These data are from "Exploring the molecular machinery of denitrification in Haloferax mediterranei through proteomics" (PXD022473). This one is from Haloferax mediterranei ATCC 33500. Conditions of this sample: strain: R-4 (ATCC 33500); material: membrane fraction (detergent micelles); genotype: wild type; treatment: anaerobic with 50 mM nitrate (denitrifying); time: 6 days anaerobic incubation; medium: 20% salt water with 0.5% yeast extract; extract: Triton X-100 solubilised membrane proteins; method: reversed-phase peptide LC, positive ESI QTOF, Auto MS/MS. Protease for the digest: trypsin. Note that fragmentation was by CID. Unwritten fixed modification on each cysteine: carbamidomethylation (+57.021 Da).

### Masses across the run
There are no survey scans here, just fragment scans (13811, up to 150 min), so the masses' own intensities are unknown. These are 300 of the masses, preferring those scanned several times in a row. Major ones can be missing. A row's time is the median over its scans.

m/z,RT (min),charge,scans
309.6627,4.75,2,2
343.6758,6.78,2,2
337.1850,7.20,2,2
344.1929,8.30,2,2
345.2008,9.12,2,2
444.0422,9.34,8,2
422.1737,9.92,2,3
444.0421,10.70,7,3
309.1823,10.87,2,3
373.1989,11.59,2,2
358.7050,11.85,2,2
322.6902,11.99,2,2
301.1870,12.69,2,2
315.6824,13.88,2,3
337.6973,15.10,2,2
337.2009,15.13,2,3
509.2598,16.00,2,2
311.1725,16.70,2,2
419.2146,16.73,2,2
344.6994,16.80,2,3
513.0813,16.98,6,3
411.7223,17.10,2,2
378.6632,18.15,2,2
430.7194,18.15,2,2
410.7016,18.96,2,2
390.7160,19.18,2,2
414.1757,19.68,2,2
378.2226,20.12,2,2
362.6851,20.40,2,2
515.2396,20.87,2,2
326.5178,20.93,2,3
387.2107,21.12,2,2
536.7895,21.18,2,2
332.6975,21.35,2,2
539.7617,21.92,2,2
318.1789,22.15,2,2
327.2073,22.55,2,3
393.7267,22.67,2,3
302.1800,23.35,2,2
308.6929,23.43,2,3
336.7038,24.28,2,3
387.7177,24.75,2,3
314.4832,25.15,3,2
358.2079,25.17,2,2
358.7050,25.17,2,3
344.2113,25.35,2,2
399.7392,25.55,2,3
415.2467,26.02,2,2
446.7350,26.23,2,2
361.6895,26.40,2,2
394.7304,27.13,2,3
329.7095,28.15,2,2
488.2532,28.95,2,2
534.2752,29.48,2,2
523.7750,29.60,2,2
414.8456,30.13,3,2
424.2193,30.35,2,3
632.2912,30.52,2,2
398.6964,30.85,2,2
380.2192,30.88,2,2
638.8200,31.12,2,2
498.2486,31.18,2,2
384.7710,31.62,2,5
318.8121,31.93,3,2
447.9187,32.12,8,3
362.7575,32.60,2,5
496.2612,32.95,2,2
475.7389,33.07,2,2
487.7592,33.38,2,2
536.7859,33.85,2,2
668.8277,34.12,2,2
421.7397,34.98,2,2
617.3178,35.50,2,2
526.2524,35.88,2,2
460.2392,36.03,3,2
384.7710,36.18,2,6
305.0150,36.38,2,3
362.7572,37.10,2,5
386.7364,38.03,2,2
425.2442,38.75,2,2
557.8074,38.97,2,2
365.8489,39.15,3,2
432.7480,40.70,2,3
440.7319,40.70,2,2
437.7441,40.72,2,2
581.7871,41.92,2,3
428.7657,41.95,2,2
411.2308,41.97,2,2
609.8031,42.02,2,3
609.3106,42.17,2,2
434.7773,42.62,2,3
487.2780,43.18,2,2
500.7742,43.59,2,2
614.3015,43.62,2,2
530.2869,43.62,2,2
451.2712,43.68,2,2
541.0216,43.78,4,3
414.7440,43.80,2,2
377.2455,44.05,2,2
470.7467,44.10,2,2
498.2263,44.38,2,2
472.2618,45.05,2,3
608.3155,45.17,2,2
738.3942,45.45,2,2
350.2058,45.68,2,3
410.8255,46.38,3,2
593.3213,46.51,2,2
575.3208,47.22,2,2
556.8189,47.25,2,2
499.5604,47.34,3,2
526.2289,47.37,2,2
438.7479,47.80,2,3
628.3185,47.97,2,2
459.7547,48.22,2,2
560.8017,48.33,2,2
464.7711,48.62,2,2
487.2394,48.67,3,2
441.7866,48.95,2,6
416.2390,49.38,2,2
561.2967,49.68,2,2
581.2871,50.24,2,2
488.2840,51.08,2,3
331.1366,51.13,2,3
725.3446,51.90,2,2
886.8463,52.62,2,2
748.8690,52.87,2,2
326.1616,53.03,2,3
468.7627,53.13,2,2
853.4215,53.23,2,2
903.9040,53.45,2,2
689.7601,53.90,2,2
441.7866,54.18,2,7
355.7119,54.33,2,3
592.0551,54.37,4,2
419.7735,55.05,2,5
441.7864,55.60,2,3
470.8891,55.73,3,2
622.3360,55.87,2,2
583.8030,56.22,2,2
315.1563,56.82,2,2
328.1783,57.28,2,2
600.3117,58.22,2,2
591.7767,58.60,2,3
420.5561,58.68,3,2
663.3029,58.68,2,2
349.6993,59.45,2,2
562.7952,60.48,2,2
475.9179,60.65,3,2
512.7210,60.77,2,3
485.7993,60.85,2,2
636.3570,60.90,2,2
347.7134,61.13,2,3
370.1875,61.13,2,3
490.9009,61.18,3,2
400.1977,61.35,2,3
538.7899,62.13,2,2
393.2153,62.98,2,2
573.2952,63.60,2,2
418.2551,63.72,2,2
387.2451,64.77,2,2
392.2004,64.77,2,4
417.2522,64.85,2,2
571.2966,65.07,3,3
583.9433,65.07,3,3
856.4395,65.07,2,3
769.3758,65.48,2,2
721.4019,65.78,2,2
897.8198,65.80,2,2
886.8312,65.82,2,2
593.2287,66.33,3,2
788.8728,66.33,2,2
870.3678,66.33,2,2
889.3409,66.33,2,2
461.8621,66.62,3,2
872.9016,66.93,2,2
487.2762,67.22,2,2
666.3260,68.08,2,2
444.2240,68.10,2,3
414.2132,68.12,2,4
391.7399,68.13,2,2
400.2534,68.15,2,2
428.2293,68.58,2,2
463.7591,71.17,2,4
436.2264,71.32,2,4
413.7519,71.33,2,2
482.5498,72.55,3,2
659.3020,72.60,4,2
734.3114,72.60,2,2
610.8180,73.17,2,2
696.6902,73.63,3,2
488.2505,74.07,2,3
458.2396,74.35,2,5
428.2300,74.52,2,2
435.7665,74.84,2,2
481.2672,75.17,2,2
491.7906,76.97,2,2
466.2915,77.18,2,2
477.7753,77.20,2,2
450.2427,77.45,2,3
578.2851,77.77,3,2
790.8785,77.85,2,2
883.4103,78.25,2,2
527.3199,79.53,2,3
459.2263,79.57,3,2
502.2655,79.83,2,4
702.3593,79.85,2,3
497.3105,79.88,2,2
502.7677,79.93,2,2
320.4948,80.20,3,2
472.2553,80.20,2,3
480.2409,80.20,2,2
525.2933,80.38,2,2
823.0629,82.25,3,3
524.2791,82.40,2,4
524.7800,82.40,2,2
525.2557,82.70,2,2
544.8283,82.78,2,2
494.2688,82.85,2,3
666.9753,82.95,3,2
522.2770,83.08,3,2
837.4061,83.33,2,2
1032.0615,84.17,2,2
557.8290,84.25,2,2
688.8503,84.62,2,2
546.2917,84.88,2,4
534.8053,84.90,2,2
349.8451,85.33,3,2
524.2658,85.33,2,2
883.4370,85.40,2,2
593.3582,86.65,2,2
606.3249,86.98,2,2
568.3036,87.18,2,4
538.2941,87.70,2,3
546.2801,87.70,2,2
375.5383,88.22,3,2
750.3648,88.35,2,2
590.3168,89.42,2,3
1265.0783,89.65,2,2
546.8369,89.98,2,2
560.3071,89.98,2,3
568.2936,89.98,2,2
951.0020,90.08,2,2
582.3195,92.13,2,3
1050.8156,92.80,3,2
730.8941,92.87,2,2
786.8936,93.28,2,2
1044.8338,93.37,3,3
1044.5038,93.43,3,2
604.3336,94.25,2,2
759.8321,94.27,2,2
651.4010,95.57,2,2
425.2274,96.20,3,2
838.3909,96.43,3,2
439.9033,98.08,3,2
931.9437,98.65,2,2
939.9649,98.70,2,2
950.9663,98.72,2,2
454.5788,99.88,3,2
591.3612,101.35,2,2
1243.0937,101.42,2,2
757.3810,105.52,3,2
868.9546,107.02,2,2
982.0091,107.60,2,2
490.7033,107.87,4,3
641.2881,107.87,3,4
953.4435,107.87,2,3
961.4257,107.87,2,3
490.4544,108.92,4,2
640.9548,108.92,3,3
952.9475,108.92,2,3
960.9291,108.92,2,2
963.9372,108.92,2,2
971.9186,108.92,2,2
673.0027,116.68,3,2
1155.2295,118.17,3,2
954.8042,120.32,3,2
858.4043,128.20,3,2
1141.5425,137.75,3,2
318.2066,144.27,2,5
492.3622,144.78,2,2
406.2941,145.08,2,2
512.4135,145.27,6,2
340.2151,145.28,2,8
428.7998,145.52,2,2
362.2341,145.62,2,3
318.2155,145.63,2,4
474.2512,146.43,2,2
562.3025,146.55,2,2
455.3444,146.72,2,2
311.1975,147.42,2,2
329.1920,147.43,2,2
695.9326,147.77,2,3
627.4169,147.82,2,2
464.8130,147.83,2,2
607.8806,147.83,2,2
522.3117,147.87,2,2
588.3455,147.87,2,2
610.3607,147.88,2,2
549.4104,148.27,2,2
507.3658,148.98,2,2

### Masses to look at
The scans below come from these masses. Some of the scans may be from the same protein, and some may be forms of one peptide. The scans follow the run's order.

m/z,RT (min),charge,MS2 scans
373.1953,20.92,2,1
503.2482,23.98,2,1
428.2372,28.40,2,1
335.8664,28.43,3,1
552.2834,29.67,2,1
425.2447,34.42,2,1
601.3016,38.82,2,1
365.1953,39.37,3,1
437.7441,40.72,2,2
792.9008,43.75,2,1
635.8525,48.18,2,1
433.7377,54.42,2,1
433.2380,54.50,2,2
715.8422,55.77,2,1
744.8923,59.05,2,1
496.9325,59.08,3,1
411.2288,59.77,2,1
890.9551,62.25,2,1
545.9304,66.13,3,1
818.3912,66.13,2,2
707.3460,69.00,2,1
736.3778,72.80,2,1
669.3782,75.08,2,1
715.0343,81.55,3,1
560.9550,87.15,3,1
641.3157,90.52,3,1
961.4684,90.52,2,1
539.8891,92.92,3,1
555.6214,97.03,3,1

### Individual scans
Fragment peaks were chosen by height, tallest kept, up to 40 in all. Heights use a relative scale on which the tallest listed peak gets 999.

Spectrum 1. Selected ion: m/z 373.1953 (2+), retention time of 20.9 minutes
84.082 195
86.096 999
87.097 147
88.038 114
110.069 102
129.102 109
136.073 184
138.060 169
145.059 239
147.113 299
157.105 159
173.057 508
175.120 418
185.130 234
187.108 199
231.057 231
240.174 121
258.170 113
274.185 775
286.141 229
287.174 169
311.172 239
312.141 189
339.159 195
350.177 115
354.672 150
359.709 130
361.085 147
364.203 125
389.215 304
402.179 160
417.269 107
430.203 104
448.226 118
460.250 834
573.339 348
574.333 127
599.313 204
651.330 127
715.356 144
Peptide call: GDLADVR (confident, 99%)
Peaks accounted for: 86.10: L/I immonium | 145.06: a2 | 173.06: b2 | 175.12: y1 | 185.13: internal LA | 274.19: y2 | 286.14: b3 | 287.17: y5++ | 389.22: y3 | 460.25: y4 | 573.34: y5

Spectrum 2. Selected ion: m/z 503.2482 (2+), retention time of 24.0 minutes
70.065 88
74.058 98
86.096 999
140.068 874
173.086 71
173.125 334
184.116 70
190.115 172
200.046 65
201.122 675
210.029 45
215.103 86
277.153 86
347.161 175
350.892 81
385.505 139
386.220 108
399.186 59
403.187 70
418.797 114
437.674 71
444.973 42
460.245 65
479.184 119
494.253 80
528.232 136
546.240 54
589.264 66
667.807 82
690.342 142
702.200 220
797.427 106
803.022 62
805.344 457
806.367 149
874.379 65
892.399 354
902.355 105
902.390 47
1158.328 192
Peptide call: ISDTELGDR (fairly confident, 90%)
Peaks accounted for: 86.10: L/I immonium | 201.12: b2 | 347.16: y3 | 399.19: b4-H2O | 403.19: y7++ | 460.25: y4 | 528.23: b5-H2O | 546.24: b5 | 690.34: y6 | 874.38: y8-H2O | 892.40: y8

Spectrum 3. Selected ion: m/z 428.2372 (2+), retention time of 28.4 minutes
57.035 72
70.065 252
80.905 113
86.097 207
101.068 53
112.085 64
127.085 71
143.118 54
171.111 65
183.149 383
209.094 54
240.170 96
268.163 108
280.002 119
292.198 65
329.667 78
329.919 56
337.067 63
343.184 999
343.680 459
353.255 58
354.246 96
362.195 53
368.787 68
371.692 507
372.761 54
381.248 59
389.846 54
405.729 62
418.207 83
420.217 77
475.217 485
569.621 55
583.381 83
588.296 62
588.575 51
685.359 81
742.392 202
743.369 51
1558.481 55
Peptide call: IGPIGGADR (confident, 99%)
Peaks accounted for: 70.07: P immonium | 86.10: L/I immonium | 112.09: R-NH3 immonium | 143.12: a2 | 171.11: b2 | 240.17: a3 | 268.16: b3 | 343.18: y7++ | 353.26: a4 | 371.69: y8++ | 381.25: b4 | 418.21: y4 | 475.22: y5 | 588.30: y6 | 685.36: y7 | 742.39: y8

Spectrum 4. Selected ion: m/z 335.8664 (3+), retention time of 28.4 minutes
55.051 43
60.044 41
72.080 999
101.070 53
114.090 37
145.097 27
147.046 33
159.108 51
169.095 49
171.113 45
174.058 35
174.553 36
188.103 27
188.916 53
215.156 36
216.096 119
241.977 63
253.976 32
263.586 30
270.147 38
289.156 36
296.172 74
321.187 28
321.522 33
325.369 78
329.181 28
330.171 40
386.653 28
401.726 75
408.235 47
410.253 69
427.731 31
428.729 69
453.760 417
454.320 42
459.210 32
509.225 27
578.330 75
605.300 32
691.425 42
Peptide call: VSQIGAFKR (doubtful, 25%)
Peaks accounted for: 60.04: S immonium | 72.08: V immonium | 101.07: Q immonium | 169.10: b2-H2O | 171.11: internal IG | 188.10: internal SQ-CO | 216.10: internal SQ | 329.18: internal SQI | 401.73: y7-NH3++ | 410.25: y7++ | 453.76: y8++ | 578.33: y5 | 691.43: y6

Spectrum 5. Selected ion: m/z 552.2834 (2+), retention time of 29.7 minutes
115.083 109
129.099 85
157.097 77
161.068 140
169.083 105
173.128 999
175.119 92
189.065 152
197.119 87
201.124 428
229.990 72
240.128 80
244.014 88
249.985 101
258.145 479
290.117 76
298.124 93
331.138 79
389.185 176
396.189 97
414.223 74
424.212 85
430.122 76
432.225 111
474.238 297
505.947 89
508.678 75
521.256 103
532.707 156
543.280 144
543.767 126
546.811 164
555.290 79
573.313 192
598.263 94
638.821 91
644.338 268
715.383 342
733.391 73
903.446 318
Peptide call: TVGMAAVANNR (confident, 99%)
Peaks accounted for: 157.10: internal VG | 173.13: a2 | 175.12: y1 | 201.12: b2 | 258.15: b3 | 389.19: b4 | 474.24: y4 | 543.28: precursor-H2O++ | 543.77: precursor-NH3++ | 573.31: y5 | 644.34: y6 | 715.38: y7 | 903.45: y9

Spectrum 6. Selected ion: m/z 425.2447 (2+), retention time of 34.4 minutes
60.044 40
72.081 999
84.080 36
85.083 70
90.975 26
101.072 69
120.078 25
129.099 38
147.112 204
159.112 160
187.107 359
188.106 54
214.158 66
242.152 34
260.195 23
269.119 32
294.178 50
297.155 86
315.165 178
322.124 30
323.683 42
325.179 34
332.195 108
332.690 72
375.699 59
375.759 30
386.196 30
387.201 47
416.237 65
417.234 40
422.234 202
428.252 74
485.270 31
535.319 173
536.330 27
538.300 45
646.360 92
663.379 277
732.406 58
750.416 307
Peptide call: VSQIGAFK (confident, 99%)
Peaks accounted for: 60.04: S immonium | 72.08: V immonium | 84.08: K-NH3 immonium | 120.08: F immonium | 147.11: y1 | 159.11: a2 | 187.11: b2 | 294.18: y2 | 297.16: b3-H2O | 315.17: b3 | 323.68: y6-NH3++ | 332.20: y6++ | 416.24: precursor-H2O++ | 422.23: y4 | 428.25: b4 | 485.27: b5 | 535.32: y5 | 538.30: b6-H2O | 646.36: y6-NH3 | 663.38: y6 | 732.41: y7-H2O | 750.42: y7

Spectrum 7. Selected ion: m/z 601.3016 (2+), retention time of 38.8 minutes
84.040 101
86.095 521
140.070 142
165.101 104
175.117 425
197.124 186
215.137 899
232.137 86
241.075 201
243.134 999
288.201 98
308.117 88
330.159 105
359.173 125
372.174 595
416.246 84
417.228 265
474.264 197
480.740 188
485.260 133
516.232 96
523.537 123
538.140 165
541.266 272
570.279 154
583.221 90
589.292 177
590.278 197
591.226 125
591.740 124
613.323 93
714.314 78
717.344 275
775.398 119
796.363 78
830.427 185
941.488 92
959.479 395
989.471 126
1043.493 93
Peptide call: LEEIQDGEIR (fairly confident, 90%)
Peaks accounted for: 86.10: L/I immonium | 175.12: y1 | 215.14: a2 | 243.13: b2 | 288.20: y2 | 359.17: y6++ | 372.17: b3 | 474.26: y4 | 485.26: b4 | 589.29: y5 | 613.32: b5 | 717.34: y6 | 830.43: y7 | 959.48: y8

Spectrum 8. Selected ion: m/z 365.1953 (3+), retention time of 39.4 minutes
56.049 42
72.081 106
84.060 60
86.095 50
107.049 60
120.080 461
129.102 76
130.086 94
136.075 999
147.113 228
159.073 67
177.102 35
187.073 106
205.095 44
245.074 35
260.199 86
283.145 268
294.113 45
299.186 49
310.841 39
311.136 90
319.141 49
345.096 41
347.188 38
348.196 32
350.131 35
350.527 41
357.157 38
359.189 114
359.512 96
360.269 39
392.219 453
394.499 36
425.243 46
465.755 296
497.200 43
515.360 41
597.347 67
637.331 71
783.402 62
Peptide call: YFGETHVLK (fairly confident, 90%)
Peaks accounted for: 72.08: V immonium | 86.10: L/I immonium | 120.08: F immonium | 129.10: y1-H2O | 130.09: y1-NH3 | 136.08: Y immonium | 147.11: y1 | 177.10: internal FG-CO | 205.10: internal FG | 260.20: y2 | 283.15: a2 | 299.19: y5++ | 311.14: b2 | 359.19: precursor-H2O+++ | 359.51: precursor-NH3+++ | 392.22: y7++ | 465.76: y8++ | 497.20: b4

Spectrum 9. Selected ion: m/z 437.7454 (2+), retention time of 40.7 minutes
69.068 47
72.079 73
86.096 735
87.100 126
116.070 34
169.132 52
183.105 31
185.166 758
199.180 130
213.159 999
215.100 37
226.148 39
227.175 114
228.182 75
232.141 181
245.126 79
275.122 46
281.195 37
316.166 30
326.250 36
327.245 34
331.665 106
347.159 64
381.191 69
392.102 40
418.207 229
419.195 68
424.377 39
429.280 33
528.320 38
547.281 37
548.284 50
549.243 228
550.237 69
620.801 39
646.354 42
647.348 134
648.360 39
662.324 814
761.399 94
Peptide call: IVLMADGR (confident, 99%)
Peaks accounted for: 72.08: V immonium | 86.10: L/I immonium | 87.10: L/I immonium iso1 | 185.17: a2 | 213.16: b2 | 232.14: y2 | 275.12: y5++ | 316.17: internal LMA | 326.25: b3 | 331.67: y6++ | 418.21: y4 | 528.32: b5 | 549.24: y5 | 662.32: y6 | 761.40: y7

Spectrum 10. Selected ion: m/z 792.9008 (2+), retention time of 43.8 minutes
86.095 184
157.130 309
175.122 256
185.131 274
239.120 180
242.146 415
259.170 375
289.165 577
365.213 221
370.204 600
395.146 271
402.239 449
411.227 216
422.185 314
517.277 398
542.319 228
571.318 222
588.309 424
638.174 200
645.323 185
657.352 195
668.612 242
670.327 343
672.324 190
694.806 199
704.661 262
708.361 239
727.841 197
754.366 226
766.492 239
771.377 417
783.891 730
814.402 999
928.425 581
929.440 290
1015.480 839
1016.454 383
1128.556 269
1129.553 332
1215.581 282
Peptide call: LAGQSISNPEADINR (confident, 99%)
Peaks accounted for: 86.10: L/I immonium | 157.13: a2 | 175.12: y1 | 185.13: b2 | 242.15: b3 | 289.17: y2 | 370.20: b4 | 402.24: y3 | 517.28: y4 | 588.31: y5 | 657.35: b7 | 672.32: y12++ | 727.84: y14-NH3++ | 754.37: b8-NH3 | 783.89: precursor-H2O++ | 814.40: y7 | 928.43: y8 | 1015.48: y9 | 1128.56: y10 | 1129.55: y10 iso1 | 1215.58: y11

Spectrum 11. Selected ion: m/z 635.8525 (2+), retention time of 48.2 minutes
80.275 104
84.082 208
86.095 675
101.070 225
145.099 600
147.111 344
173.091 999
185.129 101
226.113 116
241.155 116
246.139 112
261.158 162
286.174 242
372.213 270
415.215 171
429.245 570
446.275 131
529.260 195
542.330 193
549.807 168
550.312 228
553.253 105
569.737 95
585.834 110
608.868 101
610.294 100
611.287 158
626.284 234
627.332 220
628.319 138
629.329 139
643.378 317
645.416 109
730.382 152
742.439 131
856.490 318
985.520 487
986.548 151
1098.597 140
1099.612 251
Peptide call: TALENVTLGPQK (confident, 99%)
Peaks accounted for: 86.10: L/I immonium | 101.07: Q immonium | 145.10: a2 | 147.11: y1 | 173.09: b2 | 185.13: internal AL | 286.17: b3 | 415.22: b4 | 429.25: y4 | 529.26: b5 | 542.33: y5 | 549.81: y10++ | 550.31: y10++ iso1 | 611.29: b6-NH3 | 627.33: precursor-NH3++ | 628.32: b6 | 643.38: y6 | 742.44: y7 | 856.49: y8 | 985.52: y9 | 1098.60: y10

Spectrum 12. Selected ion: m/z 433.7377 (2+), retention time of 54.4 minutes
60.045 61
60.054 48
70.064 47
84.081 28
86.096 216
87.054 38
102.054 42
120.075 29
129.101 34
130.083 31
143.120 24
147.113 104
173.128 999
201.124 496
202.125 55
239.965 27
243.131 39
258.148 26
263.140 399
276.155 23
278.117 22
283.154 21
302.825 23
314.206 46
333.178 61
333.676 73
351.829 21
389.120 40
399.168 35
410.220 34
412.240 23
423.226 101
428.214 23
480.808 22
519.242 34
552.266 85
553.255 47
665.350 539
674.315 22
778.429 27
Peptide call: SLLEFEK isolated at M+1 (confident, 99%)
Peaks accounted for: 60.05: a1 | 84.08: K-NH3 immonium | 86.10: L/I immonium | 102.05: E immonium | 129.10: y1-H2O | 147.11: y1 | 173.13: a2 | 201.12: b2 | 202.13: b2 iso1 | 258.15: y2-H2O | 276.16: y2 | 314.21: b3 | 333.18: y5++ | 423.23: y3 | 519.24: internal LEFE | 552.27: y4 | 665.35: y5 | 778.43: y6

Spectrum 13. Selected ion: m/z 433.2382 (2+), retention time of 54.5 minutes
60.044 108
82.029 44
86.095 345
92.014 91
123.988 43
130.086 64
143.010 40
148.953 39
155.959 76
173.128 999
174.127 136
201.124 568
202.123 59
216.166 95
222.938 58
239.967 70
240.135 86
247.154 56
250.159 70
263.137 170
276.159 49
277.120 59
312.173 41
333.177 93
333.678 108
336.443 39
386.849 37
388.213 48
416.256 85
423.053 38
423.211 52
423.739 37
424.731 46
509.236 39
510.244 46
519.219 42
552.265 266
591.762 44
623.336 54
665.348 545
Peptide call: SLLEFEK (leaning, 65%)
Peaks accounted for: 60.04: a1 | 86.10: L/I immonium | 130.09: y1-NH3 | 173.13: a2 | 201.12: b2 | 276.16: y2 | 333.18: y5++ | 424.73: precursor-NH3++ | 552.27: y4 | 665.35: y5

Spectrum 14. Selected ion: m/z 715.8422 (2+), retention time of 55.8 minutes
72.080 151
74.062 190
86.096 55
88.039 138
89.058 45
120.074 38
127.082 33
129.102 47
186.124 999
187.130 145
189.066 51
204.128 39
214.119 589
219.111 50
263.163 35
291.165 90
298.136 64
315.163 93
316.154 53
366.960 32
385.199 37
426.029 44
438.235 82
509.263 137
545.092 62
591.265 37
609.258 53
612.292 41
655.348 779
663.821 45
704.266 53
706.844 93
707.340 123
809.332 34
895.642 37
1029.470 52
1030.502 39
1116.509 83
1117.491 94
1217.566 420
Peptide call: NVTSDEYLAFSGK (confident, 99%)
Peaks accounted for: 72.08: V immonium | 86.10: L/I immonium | 88.04: D immonium | 129.10: y1-H2O | 186.12: a2 | 214.12: b2 | 219.11: internal AF | 291.17: y3 | 298.14: b3-NH3 | 315.16: b3 | 438.24: y4 | 509.26: y5 | 706.84: precursor-H2O++ | 707.34: precursor-NH3++ | 809.33: b7 | 1029.47: y9 | 1116.51: y10 | 1217.57: y11

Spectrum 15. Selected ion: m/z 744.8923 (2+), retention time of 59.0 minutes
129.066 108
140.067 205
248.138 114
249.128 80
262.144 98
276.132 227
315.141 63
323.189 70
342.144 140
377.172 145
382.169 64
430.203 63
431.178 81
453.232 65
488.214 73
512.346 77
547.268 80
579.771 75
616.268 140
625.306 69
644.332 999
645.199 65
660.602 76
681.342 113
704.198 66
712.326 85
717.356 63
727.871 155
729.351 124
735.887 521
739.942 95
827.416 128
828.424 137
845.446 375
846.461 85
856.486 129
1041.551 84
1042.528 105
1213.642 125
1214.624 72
Peptide call: QFTAGQLVPGEVSR (fairly confident, 90%)
Peaks accounted for: 129.07: internal AG | 248.14: a2 | 276.13: b2 | 430.20: b4-H2O | 488.21: b5-NH3 | 616.27: b6-NH3 | 644.33: y6 | 729.35: b7-NH3 | 735.89: precursor-H2O++ | 828.42: b8-NH3 | 845.45: b8 | 856.49: y8 | 1041.55: y10 | 1213.64: y12

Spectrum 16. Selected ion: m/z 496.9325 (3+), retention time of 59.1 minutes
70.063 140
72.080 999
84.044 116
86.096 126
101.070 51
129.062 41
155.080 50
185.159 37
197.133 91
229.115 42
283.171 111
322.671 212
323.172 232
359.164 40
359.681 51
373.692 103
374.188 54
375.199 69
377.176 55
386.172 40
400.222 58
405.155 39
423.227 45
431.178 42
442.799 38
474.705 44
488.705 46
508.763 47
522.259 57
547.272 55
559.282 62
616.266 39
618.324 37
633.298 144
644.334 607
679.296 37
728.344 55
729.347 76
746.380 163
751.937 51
Peptide call: QFTAGQLVPGEVSR (fairly confident, 90%)
Peaks accounted for: 72.08: V immonium | 84.04: E-H2O immonium | 86.10: L/I immonium | 101.07: a1 | 155.08: internal PG | 322.67: y6++ | 377.18: b3 | 616.27: b6-NH3 | 633.30: b6 | 644.33: y6 | 729.35: b7-NH3 | 746.38: b7

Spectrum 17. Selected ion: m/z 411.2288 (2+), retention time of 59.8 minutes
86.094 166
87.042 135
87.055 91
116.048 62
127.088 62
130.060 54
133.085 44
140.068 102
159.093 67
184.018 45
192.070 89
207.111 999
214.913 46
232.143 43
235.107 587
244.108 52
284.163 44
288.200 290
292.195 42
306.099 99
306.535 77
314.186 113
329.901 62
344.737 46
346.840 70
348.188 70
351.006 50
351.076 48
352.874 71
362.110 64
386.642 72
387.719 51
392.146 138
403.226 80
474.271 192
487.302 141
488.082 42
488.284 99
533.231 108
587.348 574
Peptide call: SFLADLR (fairly confident, 95%)
Peaks accounted for: 86.09: L/I immonium | 207.11: a2 | 235.11: b2 | 288.20: y2 | 348.19: b3 | 403.23: y3 | 474.27: y4 | 587.35: y5

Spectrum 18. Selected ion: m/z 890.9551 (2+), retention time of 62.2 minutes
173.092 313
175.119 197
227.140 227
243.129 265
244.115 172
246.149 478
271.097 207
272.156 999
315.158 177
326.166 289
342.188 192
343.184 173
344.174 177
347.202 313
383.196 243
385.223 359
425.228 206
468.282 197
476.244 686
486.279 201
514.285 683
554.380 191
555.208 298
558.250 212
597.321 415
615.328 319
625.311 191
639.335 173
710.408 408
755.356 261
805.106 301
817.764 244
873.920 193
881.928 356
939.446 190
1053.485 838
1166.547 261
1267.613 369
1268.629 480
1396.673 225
Peptide call: TAVLETINSNYVETAR (confident, 99%)
Peaks accounted for: 173.09: b2 | 175.12: y1 | 272.16: b3 | 347.20: y3 | 476.24: y4 | 514.29: b5 | 597.32: b6-H2O | 615.33: b6 | 625.31: y11-H2O++ | 710.41: b7-H2O | 939.45: y8 | 1053.49: y9 | 1267.61: y11 | 1396.67: y12

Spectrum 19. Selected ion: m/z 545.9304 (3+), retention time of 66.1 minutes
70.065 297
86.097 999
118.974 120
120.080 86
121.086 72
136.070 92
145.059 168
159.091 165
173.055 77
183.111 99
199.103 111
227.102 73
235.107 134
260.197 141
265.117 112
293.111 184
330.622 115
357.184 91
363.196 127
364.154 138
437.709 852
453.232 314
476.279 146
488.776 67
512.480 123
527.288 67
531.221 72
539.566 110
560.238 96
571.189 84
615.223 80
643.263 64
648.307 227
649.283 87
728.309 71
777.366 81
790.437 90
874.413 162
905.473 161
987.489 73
Peptide call: GDLAYEIPEDASDLK (fairly confident, 90%)
Peaks accounted for: 70.07: P immonium | 86.10: L/I immonium | 145.06: a2 | 173.06: b2 | 227.10: internal PE | 235.11: internal AY | 260.20: y2 | 265.12: internal YE-CO | 293.11: internal YE | 357.18: b4 | 437.71: y8++ | 615.22: internal PEDASD | 649.28: b6 | 777.37: y7 | 874.41: y8 | 987.49: y9

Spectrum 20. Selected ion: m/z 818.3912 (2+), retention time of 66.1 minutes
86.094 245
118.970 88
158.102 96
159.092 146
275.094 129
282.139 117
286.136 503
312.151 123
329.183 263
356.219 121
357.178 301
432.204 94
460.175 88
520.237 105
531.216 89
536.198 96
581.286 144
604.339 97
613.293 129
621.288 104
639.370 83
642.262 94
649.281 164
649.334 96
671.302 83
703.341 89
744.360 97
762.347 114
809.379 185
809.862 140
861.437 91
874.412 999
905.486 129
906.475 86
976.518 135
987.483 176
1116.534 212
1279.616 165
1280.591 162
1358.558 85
Same neutral mass as scan 19, at another charge and at about the same time. Recurring here: that scan's b4, b6, y8 and y9.
Peptide call: GDLAYEIPEDASDLK (fairly confident, 90%)
Peaks accounted for: 86.09: L/I immonium | 286.14: b3 | 329.18: a4 | 357.18: b4 | 520.24: b5 | 621.29: a6 | 649.28: b6 | 744.36: b7-H2O | 809.38: precursor-H2O++ | 809.86: precursor-NH3++ | 874.41: y8 | 987.48: y9 | 1116.53: y10 | 1279.62: y11 | 1358.56: b13-H2O

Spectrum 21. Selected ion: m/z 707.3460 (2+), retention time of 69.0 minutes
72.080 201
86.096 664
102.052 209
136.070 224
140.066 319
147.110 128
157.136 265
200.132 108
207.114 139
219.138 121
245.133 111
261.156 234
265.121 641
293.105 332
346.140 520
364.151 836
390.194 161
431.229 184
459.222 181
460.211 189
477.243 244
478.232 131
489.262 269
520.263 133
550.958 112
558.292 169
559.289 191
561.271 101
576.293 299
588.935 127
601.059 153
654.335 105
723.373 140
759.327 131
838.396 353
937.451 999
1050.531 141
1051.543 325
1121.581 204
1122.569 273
Peptide call: EYAIVDFSVENK (confident, 99%)
Peaks accounted for: 72.08: V immonium | 86.10: L/I immonium | 147.11: y1 | 261.16: y2 | 265.12: a2 | 346.14: b3-H2O | 364.15: b3 | 390.19: y3 | 459.22: b4-H2O | 477.24: b4 | 489.26: y4 | 558.29: b5-H2O | 576.29: b5 | 723.37: y6 | 838.40: b7 | 937.45: y8 | 1050.53: y9 | 1121.58: y10

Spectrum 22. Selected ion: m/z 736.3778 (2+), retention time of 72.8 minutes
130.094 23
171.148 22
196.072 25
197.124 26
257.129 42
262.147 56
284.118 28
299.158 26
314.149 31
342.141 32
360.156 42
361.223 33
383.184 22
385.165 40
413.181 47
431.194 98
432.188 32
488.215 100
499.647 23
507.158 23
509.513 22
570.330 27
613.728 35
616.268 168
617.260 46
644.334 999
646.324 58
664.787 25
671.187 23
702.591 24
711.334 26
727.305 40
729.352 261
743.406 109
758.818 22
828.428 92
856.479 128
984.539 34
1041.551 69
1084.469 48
Compared with scan 15, this peptide measures about 17.03 Da lighter. Recurring here: that scan's y6, y8 and y10. Shifted by that mass: that scan's b8 to 828.43.
Peptide call: (pyro)-QFTAGQLVPGEVSR (confident, 99%)
Peaks accounted for: 262.15: y2 | 342.14: b3-H2O | 360.16: b3 | 361.22: y3 | 413.18: b4-H2O | 431.19: b4 | 488.22: b5 | 616.27: b6 | 644.33: y6 | 711.33: b7-H2O | 729.35: b7 | 743.41: y7 | 828.43: b8 | 856.48: y8 | 984.54: y9 | 1041.55: y10

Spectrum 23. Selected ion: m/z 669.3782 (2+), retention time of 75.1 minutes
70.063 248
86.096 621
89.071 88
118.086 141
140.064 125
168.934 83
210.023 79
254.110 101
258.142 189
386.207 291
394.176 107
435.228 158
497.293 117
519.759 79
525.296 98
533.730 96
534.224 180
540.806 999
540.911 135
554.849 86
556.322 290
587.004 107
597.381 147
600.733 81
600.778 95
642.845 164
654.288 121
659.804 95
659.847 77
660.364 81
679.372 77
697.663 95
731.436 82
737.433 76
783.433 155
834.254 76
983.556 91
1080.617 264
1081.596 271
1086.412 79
Peptide call: SGIPSLNIGIPNR (fairly confident, 90%)
Peaks accounted for: 70.06: P immonium | 86.10: L/I immonium | 258.14: b3 | 386.21: y3 | 525.30: internal PSLNI | 540.81: y10++ | 556.32: y5 | 660.36: precursor-H2O++ | 783.43: y7 | 983.56: y9 | 1080.62: y10

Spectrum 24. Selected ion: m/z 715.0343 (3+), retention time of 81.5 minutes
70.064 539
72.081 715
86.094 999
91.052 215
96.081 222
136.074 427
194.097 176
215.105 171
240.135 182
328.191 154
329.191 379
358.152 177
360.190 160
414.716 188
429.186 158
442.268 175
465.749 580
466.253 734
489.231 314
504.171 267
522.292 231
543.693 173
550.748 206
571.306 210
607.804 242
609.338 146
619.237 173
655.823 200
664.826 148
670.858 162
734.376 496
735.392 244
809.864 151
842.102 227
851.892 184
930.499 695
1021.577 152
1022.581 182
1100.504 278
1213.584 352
Peptide call: EKEALEDAVDLPVYELPGR (fairly confident, 90%)
Peaks accounted for: 70.06: P immonium | 72.08: V immonium | 86.09: L/I immonium | 136.07: Y immonium | 194.10: b3++ | 240.14: b2-H2O | 329.19: y3 | 360.19: internal PVY | 442.27: y4 | 465.75: y8++ | 489.23: internal PVYE | 522.29: y9++ | 550.75: b10++ | 571.31: b5 | 655.82: b12++ | 734.38: y6 | 930.50: y8 | 1100.50: b10 | 1213.58: b11

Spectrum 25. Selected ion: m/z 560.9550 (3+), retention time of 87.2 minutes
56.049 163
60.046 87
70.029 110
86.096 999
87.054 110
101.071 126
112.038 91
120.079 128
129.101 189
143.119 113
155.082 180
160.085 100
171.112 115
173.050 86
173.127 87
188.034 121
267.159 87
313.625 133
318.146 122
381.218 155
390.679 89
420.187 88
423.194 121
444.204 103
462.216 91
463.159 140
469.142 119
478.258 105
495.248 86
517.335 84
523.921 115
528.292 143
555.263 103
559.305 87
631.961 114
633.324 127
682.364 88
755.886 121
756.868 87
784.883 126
Peptide call: IGM(ox)VFQSFNLFPHK (fairly confident, 90%)
Peaks accounted for: 86.10: L/I immonium | 87.05: N immonium | 101.07: Q immonium | 120.08: F immonium | 129.10: y1-H2O | 143.12: a2 | 171.11: b2 | 318.15: b3 | 381.22: y3 | 528.29: y4 | 682.36: y11++ | 755.89: y12++

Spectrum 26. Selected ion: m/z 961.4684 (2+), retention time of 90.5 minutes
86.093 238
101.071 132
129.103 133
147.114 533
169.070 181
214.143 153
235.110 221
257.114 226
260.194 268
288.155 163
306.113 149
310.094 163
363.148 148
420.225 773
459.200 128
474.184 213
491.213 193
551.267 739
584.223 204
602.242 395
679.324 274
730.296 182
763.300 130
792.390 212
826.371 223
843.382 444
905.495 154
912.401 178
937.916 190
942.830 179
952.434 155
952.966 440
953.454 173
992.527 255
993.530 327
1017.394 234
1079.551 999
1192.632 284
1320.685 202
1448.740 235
Peptide call: TDEQQQLSSLLQMCLK (confident, 99%)
Peaks accounted for: 86.09: L/I immonium | 101.07: Q immonium | 129.10: y1-H2O | 147.11: y1 | 260.19: y2 | 288.16: internal LSS | 420.23: y3 | 474.18: b4 | 551.27: y4 | 584.22: b5-H2O | 602.24: b5 | 679.32: y5 | 730.30: b6 | 826.37: b7-NH3 | 843.38: b7 | 905.50: y7 | 912.40: b8-H2O | 952.97: precursor-NH3++ | 992.53: y8 | 1079.55: y9 | 1192.63: y10 | 1320.69: y11 | 1448.74: y12

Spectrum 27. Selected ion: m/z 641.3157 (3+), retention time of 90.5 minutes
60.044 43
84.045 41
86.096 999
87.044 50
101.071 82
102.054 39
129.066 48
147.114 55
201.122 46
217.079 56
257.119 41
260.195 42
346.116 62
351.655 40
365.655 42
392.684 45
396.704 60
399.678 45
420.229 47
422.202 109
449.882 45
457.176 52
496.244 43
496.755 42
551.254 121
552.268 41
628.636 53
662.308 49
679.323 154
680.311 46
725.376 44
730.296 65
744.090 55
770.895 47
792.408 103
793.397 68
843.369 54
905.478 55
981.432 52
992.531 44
The same neutral mass as scan 26, at another charge and at about the same time. Shared peaks include scan 26's b7, y1, y2, y3, y4, y5, y7 and y8.
Peptide call: TDEQQQLSSLLQMCLK (confident, 99%)
Peaks accounted for: 60.04: S immonium | 84.05: E-H2O immonium | 86.10: L/I immonium | 101.07: Q immonium | 102.05: E immonium | 147.11: y1 | 201.12: internal LS | 217.08: b2 | 260.20: y2 | 346.12: b3 | 396.70: y6++ | 420.23: y3 | 496.76: y8++ | 551.25: y4 | 662.31: y5-NH3 | 679.32: y5 | 730.30: b6 | 792.41: y6 | 843.37: b7 | 905.48: y7 | 992.53: y8

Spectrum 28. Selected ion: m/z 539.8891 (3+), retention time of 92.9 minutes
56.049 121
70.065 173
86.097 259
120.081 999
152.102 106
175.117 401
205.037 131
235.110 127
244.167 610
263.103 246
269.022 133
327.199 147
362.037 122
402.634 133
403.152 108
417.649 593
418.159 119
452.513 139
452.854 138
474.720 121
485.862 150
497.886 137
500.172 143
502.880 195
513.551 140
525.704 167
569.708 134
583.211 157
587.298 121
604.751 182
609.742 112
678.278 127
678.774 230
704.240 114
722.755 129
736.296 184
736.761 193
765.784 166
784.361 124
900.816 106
Peptide call: FDFLASDPFSYDR + a calcium ion in place of two protons (+37.947 Da) (site open) (doubtful, 30%)
Peaks accounted for: 70.07: P immonium | 86.10: L/I immonium | 120.08: F immonium | 175.12: y1 | 235.11: a2 | 263.10: b2 | 604.75: y10++ | 678.28: y11++ | 784.36: y6

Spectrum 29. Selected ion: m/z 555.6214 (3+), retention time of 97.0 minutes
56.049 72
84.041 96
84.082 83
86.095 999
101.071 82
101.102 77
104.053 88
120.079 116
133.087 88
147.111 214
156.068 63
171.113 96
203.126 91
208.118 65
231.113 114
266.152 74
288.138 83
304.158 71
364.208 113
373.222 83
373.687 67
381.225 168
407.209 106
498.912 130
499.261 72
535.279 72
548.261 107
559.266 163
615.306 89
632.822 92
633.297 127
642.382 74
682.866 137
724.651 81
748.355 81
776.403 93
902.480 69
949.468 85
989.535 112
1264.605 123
Peptide call: IGMVFQSFNLFPHK (confident, 99%)
Peaks accounted for: 84.08: K-NH3 immonium | 86.10: L/I immonium | 101.07: Q immonium | 104.05: M immonium | 120.08: F immonium | 147.11: y1 | 171.11: b2 | 288.14: internal GMV | 381.23: y3 | 632.82: y10++ | 776.40: y13++ | 902.48: y7 | 989.54: y8

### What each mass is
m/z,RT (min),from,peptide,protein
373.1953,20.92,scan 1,GDLADVR,eif6
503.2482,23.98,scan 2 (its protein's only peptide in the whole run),ISDTELGDR,Lrp/AsnC family transcription regulator (M0JAY0) (rests on one peptide)
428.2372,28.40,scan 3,IGPIGGADR,celM
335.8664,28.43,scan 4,VSQIGAFKR (only a guess),"DUF4352 domain-containing protein (I3R253), if the peptide is right"
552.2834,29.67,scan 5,TVGMAAVANNR,eif6
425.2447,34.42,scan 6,VSQIGAFK,DUF4352 domain-containing protein (I3R253)
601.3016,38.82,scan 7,LEEIQDGEIR,glnQ
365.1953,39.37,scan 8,YFGETHVLK,glnQ
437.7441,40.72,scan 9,IVLMADGR,glnQ
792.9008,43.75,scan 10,LAGQSISNPEADINR,glnQ
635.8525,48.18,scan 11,TALENVTLGPQK,glnQ
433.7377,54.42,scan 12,SLLEFEK isolated at M+1,glnQ
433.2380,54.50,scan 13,SLLEFEK (uncertain),"glnQ, if the peptide is right"
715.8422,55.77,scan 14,NVTSDEYLAFSGK,DUF4352 domain-containing protein (I3R253)
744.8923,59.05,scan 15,QFTAGQLVPGEVSR,DUF4352 domain-containing protein (I3R253)
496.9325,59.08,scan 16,QFTAGQLVPGEVSR,DUF4352 domain-containing protein (I3R253)
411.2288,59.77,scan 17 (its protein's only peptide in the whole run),SFLADLR,Uncharacterized protein (I3R3Q2) (rests on one peptide)
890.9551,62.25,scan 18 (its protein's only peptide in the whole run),TAVLETINSNYVETAR,dppB (rests on one peptide)
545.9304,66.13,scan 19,GDLAYEIPEDASDLK,DUF4352 domain-containing protein (I3R253)
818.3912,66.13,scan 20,GDLAYEIPEDASDLK,DUF4352 domain-containing protein (I3R253)
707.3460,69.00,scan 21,EYAIVDFSVENK,DUF4352 domain-containing protein (I3R253)
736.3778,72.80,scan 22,(pyro)-QFTAGQLVPGEVSR,DUF4352 domain-containing protein (I3R253)
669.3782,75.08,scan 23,SGIPSLNIGIPNR,celM
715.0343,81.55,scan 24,EKEALEDAVDLPVYELPGR,eif6
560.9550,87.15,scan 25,IGM(ox)VFQSFNLFPHK,glnQ
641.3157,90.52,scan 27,TDEQQQLSSLLQMCLK,DUF4352 domain-containing protein (I3R253)
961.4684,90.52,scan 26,TDEQQQLSSLLQMCLK,DUF4352 domain-containing protein (I3R253)
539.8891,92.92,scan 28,FDFLASDPFSYDR with a calcium ion in place of two protons (+37.947 Da); the site is not settled (only a guess),"DUF4352 domain-containing protein (I3R253), if the peptide is right"
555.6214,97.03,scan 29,IGMVFQSFNLFPHK,glnQ

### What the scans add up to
- Scans 1, 5 and 24: 3 peptides of Translation initiation factor 6 (eif6, I3R0W0). These scans cover residues 77-95 and 135-152 of its 221 residues.
- Scans 3 and 23: 2 peptides of Endoglucanase (celM, I3R887). These scans cover residues 85-93 and 304-316 of its 354 residues.
- Scans 6, 14, 15, 16, 19, 20, 21, 22, 26 and 27: 6 peptides of DUF4352 domain-containing protein (HFX_0588, I3R253). These scans cover residues 88-95, 112-124, 149-177 and 250-277 of its 344 residues. Scans 4 and 28 may belong here too.
- Scans 7, 8, 9, 10, 11, 12, 25 and 29: 7 peptides of ABC-type glutamine/glutamate/polar amino acids transport system, ATP-binding protein (glnQ, I3R7B4). These scans cover residues 2-8, 12-20, 52-76, 81-106 and 208-215 of its 242 residues. Scan 13 may belong here too.